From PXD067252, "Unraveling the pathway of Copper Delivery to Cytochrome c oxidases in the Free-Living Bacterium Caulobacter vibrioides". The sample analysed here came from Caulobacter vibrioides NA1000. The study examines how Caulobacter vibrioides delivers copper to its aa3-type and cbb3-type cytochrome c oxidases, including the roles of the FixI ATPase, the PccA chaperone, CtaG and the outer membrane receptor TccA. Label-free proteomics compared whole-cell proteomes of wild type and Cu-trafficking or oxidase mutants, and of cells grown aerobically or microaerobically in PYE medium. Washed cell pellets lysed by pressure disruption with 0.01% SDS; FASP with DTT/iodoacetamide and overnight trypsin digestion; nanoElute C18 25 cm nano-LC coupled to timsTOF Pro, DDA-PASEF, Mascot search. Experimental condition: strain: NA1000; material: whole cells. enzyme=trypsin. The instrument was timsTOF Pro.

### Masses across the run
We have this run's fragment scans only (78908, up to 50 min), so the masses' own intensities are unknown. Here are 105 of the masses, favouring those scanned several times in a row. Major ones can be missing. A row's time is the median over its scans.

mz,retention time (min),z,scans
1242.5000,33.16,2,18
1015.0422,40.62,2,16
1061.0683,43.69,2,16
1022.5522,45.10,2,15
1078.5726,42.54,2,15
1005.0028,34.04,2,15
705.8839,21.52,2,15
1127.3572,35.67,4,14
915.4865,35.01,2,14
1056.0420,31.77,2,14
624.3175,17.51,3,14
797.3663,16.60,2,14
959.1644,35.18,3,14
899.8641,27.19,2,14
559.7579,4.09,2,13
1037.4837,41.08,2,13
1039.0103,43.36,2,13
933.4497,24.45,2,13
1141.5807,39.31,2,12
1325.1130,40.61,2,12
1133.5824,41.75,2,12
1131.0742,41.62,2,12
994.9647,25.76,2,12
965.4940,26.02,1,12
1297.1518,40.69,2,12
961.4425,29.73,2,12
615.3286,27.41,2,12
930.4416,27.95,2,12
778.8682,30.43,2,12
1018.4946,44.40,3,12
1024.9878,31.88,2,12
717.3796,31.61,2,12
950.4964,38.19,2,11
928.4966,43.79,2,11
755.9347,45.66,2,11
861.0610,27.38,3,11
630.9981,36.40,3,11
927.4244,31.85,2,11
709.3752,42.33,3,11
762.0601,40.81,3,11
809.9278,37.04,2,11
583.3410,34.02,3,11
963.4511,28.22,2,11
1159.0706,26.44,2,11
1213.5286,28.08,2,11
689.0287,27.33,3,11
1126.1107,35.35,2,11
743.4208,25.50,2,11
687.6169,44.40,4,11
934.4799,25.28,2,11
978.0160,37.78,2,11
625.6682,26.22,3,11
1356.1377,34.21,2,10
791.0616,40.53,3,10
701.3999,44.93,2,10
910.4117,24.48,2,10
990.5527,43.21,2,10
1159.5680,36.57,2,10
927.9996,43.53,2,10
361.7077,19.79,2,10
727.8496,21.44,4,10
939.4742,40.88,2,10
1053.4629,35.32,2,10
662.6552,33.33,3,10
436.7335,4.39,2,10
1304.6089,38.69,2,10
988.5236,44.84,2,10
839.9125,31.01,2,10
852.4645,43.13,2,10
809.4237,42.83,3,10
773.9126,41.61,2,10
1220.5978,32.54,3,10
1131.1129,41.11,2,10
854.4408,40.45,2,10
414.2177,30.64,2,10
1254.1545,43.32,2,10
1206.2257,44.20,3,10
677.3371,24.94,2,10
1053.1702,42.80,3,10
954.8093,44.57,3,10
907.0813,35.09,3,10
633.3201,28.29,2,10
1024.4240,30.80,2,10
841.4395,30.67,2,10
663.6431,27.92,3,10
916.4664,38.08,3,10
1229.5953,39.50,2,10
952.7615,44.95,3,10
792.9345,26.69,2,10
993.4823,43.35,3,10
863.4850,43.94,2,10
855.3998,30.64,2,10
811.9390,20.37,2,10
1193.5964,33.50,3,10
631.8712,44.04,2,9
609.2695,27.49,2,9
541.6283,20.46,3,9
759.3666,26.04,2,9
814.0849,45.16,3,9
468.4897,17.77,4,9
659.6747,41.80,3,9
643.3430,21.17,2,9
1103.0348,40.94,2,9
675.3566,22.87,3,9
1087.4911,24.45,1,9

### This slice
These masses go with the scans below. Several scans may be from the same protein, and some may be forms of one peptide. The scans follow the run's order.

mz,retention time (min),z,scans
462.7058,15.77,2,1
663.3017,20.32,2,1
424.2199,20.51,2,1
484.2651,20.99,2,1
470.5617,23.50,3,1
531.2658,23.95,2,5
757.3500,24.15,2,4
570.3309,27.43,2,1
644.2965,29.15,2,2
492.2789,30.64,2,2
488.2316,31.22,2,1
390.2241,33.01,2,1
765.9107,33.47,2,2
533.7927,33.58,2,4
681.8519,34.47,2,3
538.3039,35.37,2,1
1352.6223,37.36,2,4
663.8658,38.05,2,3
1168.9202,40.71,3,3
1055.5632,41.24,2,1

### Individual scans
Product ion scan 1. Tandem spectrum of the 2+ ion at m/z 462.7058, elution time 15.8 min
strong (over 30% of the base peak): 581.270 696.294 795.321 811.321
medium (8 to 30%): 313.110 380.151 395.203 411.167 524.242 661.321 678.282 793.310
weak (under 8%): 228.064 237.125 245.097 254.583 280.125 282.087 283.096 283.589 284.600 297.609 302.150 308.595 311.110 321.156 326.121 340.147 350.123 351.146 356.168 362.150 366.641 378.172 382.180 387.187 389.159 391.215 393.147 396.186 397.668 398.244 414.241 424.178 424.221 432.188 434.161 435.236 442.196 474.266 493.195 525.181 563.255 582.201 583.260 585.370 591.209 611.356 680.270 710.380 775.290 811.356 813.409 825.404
Ranked matches:
#1 LDDGEGYR, probability 99%
Source protein: LptC-related lipopolysaccharide assembly protein (CCNA_03716, A0A0H3CE40)
What each peak is:
321.16 → y2-NH3
378.17 → y3-NH3
395.20 → y3
524.24 → y4
563.26 → y5-H2O
581.27 → y5
678.28 → y6-H2O
696.29 → y6
793.31 → y7-H2O
811.32 → y7

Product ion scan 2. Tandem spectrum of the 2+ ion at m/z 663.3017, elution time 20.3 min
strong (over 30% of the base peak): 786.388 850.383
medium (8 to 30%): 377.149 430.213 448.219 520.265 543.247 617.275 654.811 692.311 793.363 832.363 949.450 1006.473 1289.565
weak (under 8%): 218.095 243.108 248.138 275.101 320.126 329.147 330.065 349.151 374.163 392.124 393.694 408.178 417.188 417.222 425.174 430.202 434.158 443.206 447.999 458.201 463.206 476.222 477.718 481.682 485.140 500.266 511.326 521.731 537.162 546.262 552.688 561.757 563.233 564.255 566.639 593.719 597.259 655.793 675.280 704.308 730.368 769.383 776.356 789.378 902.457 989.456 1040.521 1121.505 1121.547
Ranked matches:
#1 GFDGVGTQM[+15.9949]QNR, probability 99%
Source protein: N-acetyl-glucosamine/N-acetyl-chitin oligosaccharide outer membrane transporter nagA (nagA, A0A0H3C6W8)
What each peak is:
243.11 → internal QN
320.13 → b3
329.15 → internal DGVG
349.15 → a4
377.15 → b4
417.19 → y7-NH3 2+
417.22 → y3
448.22 → a5
458.20 → b5-H2O
476.22 → b5
564.26 → y4
675.28 → y5-NH3
692.31 → y5
786.39 → y7-CH4SO
793.36 → y6
832.36 → y7-H2O
850.38 → y7
949.45 → y8
989.46 → y9-NH3
1006.47 → y9
1121.51 → y10

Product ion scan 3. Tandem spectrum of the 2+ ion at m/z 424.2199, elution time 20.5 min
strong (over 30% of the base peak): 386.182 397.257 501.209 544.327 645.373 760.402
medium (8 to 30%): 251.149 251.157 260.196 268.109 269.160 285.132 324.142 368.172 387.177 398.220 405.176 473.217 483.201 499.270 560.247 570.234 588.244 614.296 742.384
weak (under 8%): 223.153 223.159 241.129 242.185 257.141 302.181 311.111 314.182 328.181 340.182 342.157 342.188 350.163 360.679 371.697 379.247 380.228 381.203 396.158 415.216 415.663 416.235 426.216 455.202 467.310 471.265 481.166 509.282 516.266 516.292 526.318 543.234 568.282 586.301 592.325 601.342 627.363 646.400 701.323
Ranked matches:
#1 SDTFHLK, probability 99%
Source protein: N-acetyl-glucosamine/N-acetyl-chitin oligosaccharide outer membrane transporter nagA (nagA, A0A0H3C6W8)
What each peak is:
242.19 → y2-H2O
251.15 → internal HL
260.20 → y2
314.18 → y5-H2O 2+
342.16 → b6-H2O 2+
368.17 → internal TFH-H2O
371.70 → y6-H2O 2+
379.25 → y3-H2O
380.23 → y3-NH3
386.18 → internal TFH
397.26 → y3
398.22 → internal FHL
415.22 → p-H2O 2+
499.27 → internal TFHL
501.21 → internal DTFH
526.32 → y4-H2O
544.33 → y4
560.25 → a5
570.23 → b5-H2O
588.24 → b5
627.36 → y5-H2O
645.37 → y5
701.32 → b6
742.38 → y6-H2O
760.40 → y6

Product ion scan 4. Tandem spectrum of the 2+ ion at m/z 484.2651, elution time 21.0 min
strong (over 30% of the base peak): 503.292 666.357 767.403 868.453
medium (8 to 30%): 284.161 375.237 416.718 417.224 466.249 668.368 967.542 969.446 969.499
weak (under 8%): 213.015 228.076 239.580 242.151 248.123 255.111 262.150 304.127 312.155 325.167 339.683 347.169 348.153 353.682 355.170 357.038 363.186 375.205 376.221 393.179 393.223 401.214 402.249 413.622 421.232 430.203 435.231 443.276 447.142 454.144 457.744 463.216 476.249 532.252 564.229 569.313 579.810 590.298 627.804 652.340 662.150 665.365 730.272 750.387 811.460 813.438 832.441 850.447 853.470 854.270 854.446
Ranked matches:
#1 VTTYQISR, probability 99%
Source protein: N-acetyl-glucosamine/N-acetyl-chitin oligosaccharide outer membrane transporter nagA (nagA, A0A0H3C6W8)
What each peak is:
242.15 → internal QI
262.15 → y2
284.16 → b3-H2O
325.17 → y5-NH3 2+
375.21 → y6-H2O 2+
375.24 → y3
393.18 → internal TYQ
503.29 → y4
666.36 → y5
767.40 → y6
850.45 → y7-H2O
868.45 → y7

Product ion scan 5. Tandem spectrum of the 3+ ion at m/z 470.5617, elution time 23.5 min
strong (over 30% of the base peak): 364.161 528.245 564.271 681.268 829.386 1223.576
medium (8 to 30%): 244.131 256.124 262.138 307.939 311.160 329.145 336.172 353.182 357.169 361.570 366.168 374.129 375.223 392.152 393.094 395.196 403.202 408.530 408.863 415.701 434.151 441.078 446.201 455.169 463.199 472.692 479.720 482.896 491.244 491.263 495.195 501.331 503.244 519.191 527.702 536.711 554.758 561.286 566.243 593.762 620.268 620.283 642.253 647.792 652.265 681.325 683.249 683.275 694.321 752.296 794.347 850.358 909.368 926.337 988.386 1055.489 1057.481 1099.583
Ranked matches:
#1 VSPAPEHMADIDK, probability 99%
Source protein: UDP-2,3-diacylglucosamine pyrophosphatase LpxI (lpxI, Q9A716)
What each peak is:
244.13 → y2-H2O
262.14 → y2
353.18 → internal SPAP
364.16 → internal PEH
375.22 → y3
395.20 → internal PAPE
408.53 → y11 3+
455.17 → internal HMAD
479.72 → y8 2+
528.25 → y9 2+
554.76 → y10-H2O 2+
561.29 → y5
566.24 → internal PEHMA
681.27 → internal PEHMAD
829.39 → y7
1055.49 → y9
1223.58 → y11

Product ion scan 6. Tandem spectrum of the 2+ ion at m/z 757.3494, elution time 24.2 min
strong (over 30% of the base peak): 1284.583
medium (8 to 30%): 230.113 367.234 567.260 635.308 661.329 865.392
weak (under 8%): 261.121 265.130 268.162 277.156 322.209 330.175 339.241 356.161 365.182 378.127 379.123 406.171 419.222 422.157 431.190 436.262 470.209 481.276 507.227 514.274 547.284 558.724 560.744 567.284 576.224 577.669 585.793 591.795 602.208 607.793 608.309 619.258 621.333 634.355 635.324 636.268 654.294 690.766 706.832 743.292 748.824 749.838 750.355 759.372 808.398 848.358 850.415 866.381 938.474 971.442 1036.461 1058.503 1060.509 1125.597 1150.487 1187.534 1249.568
Ranked matches:
#1 TQPESYFNQSQGK, probability 99%
Source protein: N-acetyl-glucosamine/N-acetyl-chitin oligosaccharide outer membrane transporter nagA (nagA, A0A0H3C6W8)
What each peak is:
230.11 → b2
419.22 → y4
547.28 → y5
661.33 → y6
706.83 → y12 2+
748.82 → p-NH3 2+
808.40 → y7
971.44 → y8
1058.50 → y9
1187.53 → y10
1284.58 → y11

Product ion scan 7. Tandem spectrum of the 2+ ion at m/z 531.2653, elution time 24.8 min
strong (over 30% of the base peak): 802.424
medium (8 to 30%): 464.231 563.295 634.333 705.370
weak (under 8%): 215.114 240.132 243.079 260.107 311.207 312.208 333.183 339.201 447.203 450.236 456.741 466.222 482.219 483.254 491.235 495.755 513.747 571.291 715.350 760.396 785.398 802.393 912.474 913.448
Ranked matches:
#1 MQPAAVMTGR, probability 99%
Source protein: LptC-related lipopolysaccharide assembly protein (CCNA_03716, A0A0H3CE40)
What each peak is:
215.11 → y2-NH3
240.13 → internal PAA
243.08 → b2-NH3
260.11 → b2
333.18 → y3
339.20 → internal PAAV
447.20 → y4-NH3
456.74 → y9-H2O 2+
464.23 → y4
563.30 → y5
571.29 → internal PAAVMT
634.33 → y6
705.37 → y7
785.40 → y8-NH3
802.42 → y8
912.47 → y9-H2O
913.45 → y9-NH3

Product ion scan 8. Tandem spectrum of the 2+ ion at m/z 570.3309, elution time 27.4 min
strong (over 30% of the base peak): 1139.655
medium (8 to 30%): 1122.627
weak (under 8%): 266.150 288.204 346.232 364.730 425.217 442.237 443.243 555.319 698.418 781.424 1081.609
Ranked matches:
#1 RVADLPEAIR, probability 90%
Source protein: UDP-2,3-diacylglucosamine pyrophosphatase LpxI (lpxI, Q9A716)
What each peak is:
288.20 → y2
425.22 → b4-NH3
442.24 → b4
555.32 → b5
698.42 → y6
781.42 → b7
1139.66 → p

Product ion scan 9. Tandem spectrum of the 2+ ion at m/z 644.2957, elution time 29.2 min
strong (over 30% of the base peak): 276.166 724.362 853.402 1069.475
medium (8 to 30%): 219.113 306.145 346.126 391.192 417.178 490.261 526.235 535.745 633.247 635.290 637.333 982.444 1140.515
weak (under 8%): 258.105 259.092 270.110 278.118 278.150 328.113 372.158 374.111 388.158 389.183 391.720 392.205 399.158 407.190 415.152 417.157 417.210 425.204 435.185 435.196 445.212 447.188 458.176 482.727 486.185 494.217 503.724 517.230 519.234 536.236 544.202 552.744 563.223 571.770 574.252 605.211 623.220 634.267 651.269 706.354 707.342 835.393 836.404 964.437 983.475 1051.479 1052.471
Ranked matches:
#1 FASEESFVDTR, probability 99%
Source protein: LptC-related lipopolysaccharide assembly protein (CCNA_03716, A0A0H3CE40)
What each peak is:
219.11 → b2
259.09 → internal EE
276.17 → y2
278.15 → a3
306.15 → b3
328.11 → internal SEE-H2O
346.13 → internal SEE
391.19 → y3
407.19 → a4
417.18 → b4-H2O
435.19 → b4
482.73 → y8-H2O 2+
490.26 → y4
526.24 → y9-H2O 2+
633.25 → b6-H2O
635.29 → p-H2O 2+
637.33 → y5
651.27 → b6
706.35 → y6-H2O
707.34 → y6-NH3
724.36 → y6
835.39 → y7-H2O
853.40 → y7
964.44 → y8-H2O
982.44 → y8
1051.48 → y9-H2O
1069.48 → y9
1140.52 → y10

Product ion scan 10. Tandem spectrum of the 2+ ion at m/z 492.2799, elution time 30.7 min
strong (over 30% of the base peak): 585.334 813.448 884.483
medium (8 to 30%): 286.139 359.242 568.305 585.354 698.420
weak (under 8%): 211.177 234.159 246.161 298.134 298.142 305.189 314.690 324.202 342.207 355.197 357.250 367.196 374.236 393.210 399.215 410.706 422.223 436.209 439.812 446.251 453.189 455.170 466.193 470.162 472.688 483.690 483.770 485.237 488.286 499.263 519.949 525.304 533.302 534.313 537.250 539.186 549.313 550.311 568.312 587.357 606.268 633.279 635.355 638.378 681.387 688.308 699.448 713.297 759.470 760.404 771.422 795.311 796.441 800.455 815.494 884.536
Ranked matches:
#1 VADLPEAIR, probability 99%
Source protein: UDP-2,3-diacylglucosamine pyrophosphatase LpxI (lpxI, Q9A716)
What each peak is:
286.14 → b3
298.14 → internal PEA
359.24 → y3
483.77 → p-NH3 2+
488.29 → y4
568.31 → y5-NH3
585.33 → y5
681.39 → y6-NH3
698.42 → y6
813.45 → y7
884.48 → y8

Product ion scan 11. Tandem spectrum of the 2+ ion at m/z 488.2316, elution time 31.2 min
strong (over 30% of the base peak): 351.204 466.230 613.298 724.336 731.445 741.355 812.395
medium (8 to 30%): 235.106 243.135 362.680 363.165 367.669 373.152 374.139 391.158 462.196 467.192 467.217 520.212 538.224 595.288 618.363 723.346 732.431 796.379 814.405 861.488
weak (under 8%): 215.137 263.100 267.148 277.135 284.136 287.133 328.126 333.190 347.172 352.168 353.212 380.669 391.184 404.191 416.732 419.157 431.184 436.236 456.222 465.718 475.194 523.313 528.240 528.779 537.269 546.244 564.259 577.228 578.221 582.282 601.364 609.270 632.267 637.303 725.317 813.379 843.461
Ranked matches:
#1 YAQFDFGK, probability 99%
Source protein: N-acetyl-glucosamine/N-acetyl-chitin oligosaccharide outer membrane transporter nagA (nagA, A0A0H3C6W8)
What each peak is:
235.11 → b2
263.10 → internal FD
333.19 → y3-H2O
347.17 → internal AQF
351.20 → y3
363.17 → b3
391.16 → internal QFD
462.20 → internal AQFD
466.23 → y4
467.19 → internal FDFG
595.29 → y5-H2O
613.30 → y5
723.35 → y6-H2O
724.34 → y6-NH3
741.36 → y6
812.40 → y7

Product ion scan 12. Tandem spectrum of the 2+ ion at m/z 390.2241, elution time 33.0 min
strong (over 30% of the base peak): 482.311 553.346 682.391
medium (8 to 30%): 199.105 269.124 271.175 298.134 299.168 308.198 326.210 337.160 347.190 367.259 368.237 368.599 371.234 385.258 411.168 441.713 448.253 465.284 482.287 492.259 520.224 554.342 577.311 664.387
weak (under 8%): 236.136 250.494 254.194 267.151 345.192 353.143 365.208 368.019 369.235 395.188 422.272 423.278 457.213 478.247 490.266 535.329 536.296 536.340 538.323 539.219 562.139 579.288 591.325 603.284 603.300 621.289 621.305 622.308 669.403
Ranked matches:
#1 [+42.0106]-SPPAPLR, probability 75%
#2 other, probability 25%
Source protein: Carbon-nitrogen hydrolase family protein (CCNA_00871, A0A0H3C805), if the peptide is right
What each peak is:
199.11 → a2
271.18 → y2-NH3
385.26 → y3
395.19 → b4
553.35 → y5

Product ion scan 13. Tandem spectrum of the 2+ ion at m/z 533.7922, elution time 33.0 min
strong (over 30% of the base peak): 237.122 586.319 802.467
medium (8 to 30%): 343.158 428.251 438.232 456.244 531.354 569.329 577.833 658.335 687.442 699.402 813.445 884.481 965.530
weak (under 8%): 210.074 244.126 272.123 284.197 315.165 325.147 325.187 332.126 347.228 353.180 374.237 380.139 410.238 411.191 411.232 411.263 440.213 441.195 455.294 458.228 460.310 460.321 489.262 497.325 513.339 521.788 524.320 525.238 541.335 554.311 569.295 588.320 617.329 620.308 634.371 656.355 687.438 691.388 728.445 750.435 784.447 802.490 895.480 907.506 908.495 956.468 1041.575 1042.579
Ranked matches: none found

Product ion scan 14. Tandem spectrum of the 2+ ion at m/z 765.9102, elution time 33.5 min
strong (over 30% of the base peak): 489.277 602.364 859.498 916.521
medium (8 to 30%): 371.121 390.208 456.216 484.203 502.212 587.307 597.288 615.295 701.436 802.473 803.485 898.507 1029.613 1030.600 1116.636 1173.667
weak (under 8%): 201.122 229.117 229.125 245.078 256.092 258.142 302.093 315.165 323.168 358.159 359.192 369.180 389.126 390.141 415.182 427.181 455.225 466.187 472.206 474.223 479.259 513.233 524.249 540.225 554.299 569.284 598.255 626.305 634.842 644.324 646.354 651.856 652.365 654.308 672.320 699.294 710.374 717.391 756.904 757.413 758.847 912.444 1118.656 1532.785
Ranked matches:
#1 IDEGSIGGTVIVNTR, probability 99%
Source protein: N-acetyl-glucosamine/N-acetyl-chitin oligosaccharide outer membrane transporter nagA (nagA, A0A0H3C6W8)
What each peak is:
201.12 → a2
229.12 → b2
245.08 → internal DE
315.17 → internal VNT
358.16 → b3
390.21 → y3
415.18 → b4
484.20 → b5-H2O
489.28 → y4
502.21 → b5
587.31 → a6
597.29 → b6-H2O
602.36 → y5
615.30 → b6
644.32 → a7
651.86 → y13 2+
654.31 → b7-H2O
672.32 → b7
701.44 → y6
756.90 → p-H2O 2+
802.47 → y7
859.50 → y8
898.51 → y9-H2O
916.52 → y9
1029.61 → y10
1116.64 → y11
1173.67 → y12

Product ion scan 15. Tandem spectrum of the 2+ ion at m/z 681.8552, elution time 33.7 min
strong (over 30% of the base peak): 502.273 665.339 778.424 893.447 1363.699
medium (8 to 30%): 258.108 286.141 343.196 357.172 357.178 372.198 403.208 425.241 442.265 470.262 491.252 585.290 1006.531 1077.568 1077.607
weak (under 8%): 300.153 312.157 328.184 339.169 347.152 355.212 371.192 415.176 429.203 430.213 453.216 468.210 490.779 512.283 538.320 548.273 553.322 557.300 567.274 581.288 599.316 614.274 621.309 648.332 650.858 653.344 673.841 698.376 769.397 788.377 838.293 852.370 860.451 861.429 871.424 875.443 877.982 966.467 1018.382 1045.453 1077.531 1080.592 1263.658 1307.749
Ranked matches:
#1 VGEAIDIYVNNR, probability 99%
Source protein: Flagellar motor switch protein FliN (fliN, Q03593)
What each peak is:
258.11 → internal GEA
286.14 → b3
339.17 → b4-H2O
357.18 → b4
371.19 → internal GEAI
403.21 → y3
429.20 → internal EAID
442.27 → a5
470.26 → b5
491.25 → internal DIYV
502.27 → y4
567.27 → b6-H2O
585.29 → b6
665.34 → y5
698.38 → b7
778.42 → y6
861.43 → b8
875.44 → y7-H2O
893.45 → y7
1006.53 → y8
1077.57 → y9

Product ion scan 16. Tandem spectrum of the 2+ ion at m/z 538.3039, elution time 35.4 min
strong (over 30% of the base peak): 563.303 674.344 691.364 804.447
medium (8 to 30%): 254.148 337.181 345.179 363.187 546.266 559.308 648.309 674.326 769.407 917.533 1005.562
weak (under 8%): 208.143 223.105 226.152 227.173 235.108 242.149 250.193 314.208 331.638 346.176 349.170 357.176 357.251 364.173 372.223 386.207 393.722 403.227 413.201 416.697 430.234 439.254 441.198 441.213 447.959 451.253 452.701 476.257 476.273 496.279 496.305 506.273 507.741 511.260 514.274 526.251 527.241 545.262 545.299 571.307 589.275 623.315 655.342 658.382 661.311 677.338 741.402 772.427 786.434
Ranked matches:
#1 ASLLQSIESK, probability 99%
Source protein: N-acetyl-glucosamine/N-acetyl-chitin oligosaccharide outer membrane transporter nagA (nagA, A0A0H3C6W8)
What each peak is:
242.15 → internal LQ
254.15 → b3-H2O
314.21 → internal SLL
337.18 → y6-H2O 2+
345.18 → y3-H2O
363.19 → y3
393.72 → y7-H2O 2+
476.27 → y4
496.28 → b5-NH3
545.30 → y5-H2O
563.30 → y5
674.34 → y6-NH3
691.36 → y6
786.43 → y7-H2O
804.45 → y7
917.53 → y8

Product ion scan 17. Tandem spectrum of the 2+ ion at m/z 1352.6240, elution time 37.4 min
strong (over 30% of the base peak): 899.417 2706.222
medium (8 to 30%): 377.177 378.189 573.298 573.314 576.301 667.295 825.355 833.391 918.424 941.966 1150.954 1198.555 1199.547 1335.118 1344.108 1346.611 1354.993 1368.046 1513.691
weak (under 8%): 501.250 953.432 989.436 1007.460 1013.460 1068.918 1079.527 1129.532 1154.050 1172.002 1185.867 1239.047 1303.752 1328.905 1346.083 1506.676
Ranked matches:
#1 DGVETYGTIAANQWAGGNPDNPVDSR, probability 60%
#2 other, probability 40%
Source protein: N-acetyl-glucosamine/N-acetyl-chitin oligosaccharide outer membrane transporter nagA (nagA, A0A0H3C6W8), if the peptide is right
What each peak is:
377.18 → y3
573.30 → y5
899.42 → y8
918.42 → b9-H2O
1007.46 → b10
1013.46 → y9
1198.56 → y12
1344.11 → p-NH3 2+
1506.68 → b14

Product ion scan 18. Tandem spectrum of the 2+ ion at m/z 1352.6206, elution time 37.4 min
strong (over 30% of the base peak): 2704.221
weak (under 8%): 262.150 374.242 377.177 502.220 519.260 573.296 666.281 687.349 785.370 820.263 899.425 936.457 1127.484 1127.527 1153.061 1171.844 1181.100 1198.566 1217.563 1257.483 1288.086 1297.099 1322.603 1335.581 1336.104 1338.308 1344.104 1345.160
Ranked matches:
#1 DGVETYGTIAANQWAGGNPDNPVDSR, probability 90%
Source protein: N-acetyl-glucosamine/N-acetyl-chitin oligosaccharide outer membrane transporter nagA (nagA, A0A0H3C6W8)
What each peak is:
262.15 → y2
377.18 → y3
502.22 → b5
573.30 → y5
687.35 → y6
899.43 → y8
1127.53 → y11
1198.57 → y12
1344.10 → p-NH3 2+

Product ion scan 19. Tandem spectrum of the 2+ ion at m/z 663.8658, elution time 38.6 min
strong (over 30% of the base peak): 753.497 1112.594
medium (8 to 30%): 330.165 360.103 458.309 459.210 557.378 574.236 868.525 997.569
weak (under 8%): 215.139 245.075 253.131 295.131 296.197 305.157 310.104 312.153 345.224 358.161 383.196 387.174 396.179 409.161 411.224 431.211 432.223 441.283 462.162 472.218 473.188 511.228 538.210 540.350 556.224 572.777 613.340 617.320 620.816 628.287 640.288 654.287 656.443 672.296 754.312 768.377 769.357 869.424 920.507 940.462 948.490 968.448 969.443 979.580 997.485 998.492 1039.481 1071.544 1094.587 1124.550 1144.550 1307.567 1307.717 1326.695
Ranked matches:
#1 TLDEDPVVLGLR, probability 99%
Source protein: Carbon-nitrogen hydrolase family protein (CCNA_00871, A0A0H3C805)
What each peak is:
215.14 → b2
245.08 → internal DE
296.20 → internal PVV
312.15 → b3-H2O
330.17 → b3
345.22 → y3
358.16 → internal LDE
360.10 → internal DED
411.22 → internal DPVV
431.21 → a4
441.28 → y4-NH3
458.31 → y4
459.21 → b4
473.19 → internal LDED
540.35 → y5-NH3
556.22 → b5-H2O
557.38 → y5
574.24 → b5
613.34 → y11 2+
656.44 → y6
753.50 → y7
868.53 → y8
869.42 → b8
997.57 → y9
1094.59 → y10-H2O
1112.59 → y10

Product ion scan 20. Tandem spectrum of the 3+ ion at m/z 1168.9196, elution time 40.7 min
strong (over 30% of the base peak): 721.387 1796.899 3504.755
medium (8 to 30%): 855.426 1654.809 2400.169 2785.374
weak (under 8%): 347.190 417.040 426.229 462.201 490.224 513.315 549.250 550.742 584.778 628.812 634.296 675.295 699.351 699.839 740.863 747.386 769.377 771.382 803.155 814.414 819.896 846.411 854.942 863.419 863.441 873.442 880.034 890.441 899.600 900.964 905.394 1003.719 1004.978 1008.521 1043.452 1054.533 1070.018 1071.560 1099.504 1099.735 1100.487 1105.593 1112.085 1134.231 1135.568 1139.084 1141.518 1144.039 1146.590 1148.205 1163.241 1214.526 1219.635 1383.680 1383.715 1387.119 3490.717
Ranked matches:
#1 EHQTGQQYAGIAITGVAAPASSFNPSTVPSNYLK, probability 90%
Source protein: N-acetyl-glucosamine/N-acetyl-chitin oligosaccharide outer membrane transporter nagA (nagA, A0A0H3C6W8)
What each peak is:
462.20 → internal PSNY
550.74 → b10 2+
634.30 → b12-NH3 2+
699.35 → b13 2+
721.39 → y6
740.86 → b14-H2O 2+
769.38 → b15-H2O 2+
846.41 → y16-NH3 2+
854.94 → y16 2+
863.44 → b17 2+
890.44 → y17 2+
1008.52 → y9
1043.45 → b9
1054.53 → y21 2+
1070.02 → b22 2+
1100.49 → b10
1105.59 → y10
1146.59 → y23 2+
1163.24 → p-NH3 3+
1219.64 → y11
1383.68 → b28-H2O 2+
1654.81 → b16
1796.90 → b18
2400.17 → b24
3504.76 → p

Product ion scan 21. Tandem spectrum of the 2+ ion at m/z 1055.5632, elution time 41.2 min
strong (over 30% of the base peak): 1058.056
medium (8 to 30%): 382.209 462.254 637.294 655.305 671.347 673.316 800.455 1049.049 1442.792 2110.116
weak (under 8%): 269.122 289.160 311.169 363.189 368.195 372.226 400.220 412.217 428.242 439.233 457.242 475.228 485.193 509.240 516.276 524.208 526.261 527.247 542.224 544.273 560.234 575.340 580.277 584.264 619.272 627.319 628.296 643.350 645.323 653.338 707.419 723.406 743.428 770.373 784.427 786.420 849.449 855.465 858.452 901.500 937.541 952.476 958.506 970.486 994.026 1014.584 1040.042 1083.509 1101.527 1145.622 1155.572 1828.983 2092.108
Ranked matches:
#1 LSLGGAELTIDGQAIPVGENR, probability 90%
Source protein: D-galactose 1-dehydrogenase (CCNA_01018, A0A0H3C753)
What each peak is:
289.16 → y2
475.23 → y4
653.34 → y6-H2O
671.35 → y6
723.41 → b8-H2O
784.43 → y7
855.47 → y8
937.54 → b10-H2O
1155.57 → y11
2110.12 → p

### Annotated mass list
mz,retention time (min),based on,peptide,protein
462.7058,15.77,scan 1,LDDGEGYR,LptC-related lipopolysaccharide assembly protein (A0A0H3CE40)
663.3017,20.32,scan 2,GFDGVGTQM[+15.9949]QNR,nagA
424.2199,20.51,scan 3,SDTFHLK,nagA
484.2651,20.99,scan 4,VTTYQISR,nagA
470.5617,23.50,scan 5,VSPAPEHMADIDK,lpxI
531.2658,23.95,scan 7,MQPAAVMTGR,LptC-related lipopolysaccharide assembly protein (A0A0H3CE40)
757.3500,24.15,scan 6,TQPESYFNQSQGK,nagA
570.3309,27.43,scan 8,RVADLPEAIR,lpxI
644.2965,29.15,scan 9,FASEESFVDTR,LptC-related lipopolysaccharide assembly protein (A0A0H3CE40)
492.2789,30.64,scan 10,VADLPEAIR,lpxI
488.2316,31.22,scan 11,YAQFDFGK,nagA
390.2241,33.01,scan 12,[+42.0106]-SPPAPLR (uncertain),"Carbon-nitrogen hydrolase family protein (A0A0H3C805), if the peptide is right"
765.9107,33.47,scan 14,IDEGSIGGTVIVNTR,nagA
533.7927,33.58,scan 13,no label,-
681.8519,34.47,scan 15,VGEAIDIYVNNR,fliN
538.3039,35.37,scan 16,ASLLQSIESK,nagA
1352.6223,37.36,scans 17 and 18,DGVETYGTIAANQWAGGNPDNPVDSR,nagA
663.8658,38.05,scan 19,TLDEDPVVLGLR,Carbon-nitrogen hydrolase family protein (A0A0H3C805)
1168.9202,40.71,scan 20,EHQTGQQYAGIAITGVAAPASSFNPSTVPSNYLK,nagA
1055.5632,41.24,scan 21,LSLGGAELTIDGQAIPVGENR,D-galactose 1-dehydrogenase (A0A0H3C753)

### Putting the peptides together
- Scans 1, 7 and 9: 3 peptides of LptC-related lipopolysaccharide assembly protein (CCNA_03716, A0A0H3CE40). These scans cover residues 15-24 and 156-174 of its 220 residues.
- Scans 2, 3, 4, 6, 11, 14, 16, 18 and 20: 9 peptides of N-acetyl-glucosamine/N-acetyl-chitin oligosaccharide outer membrane transporter nagA (nagA, A0A0H3C6W8). These scans cover residues 43-52, 154-168, 226-251, 368-374, 459-466, 483-528 and 723-743 of its 889 residues. Scan 17 may belong here too.
- Scans 5, 8 and 10: 3 peptides of UDP-2,3-diacylglucosamine pyrophosphatase LpxI (lpxI, Q9A716). These scans cover residues 142-154 and 193-202 of its 280 residues.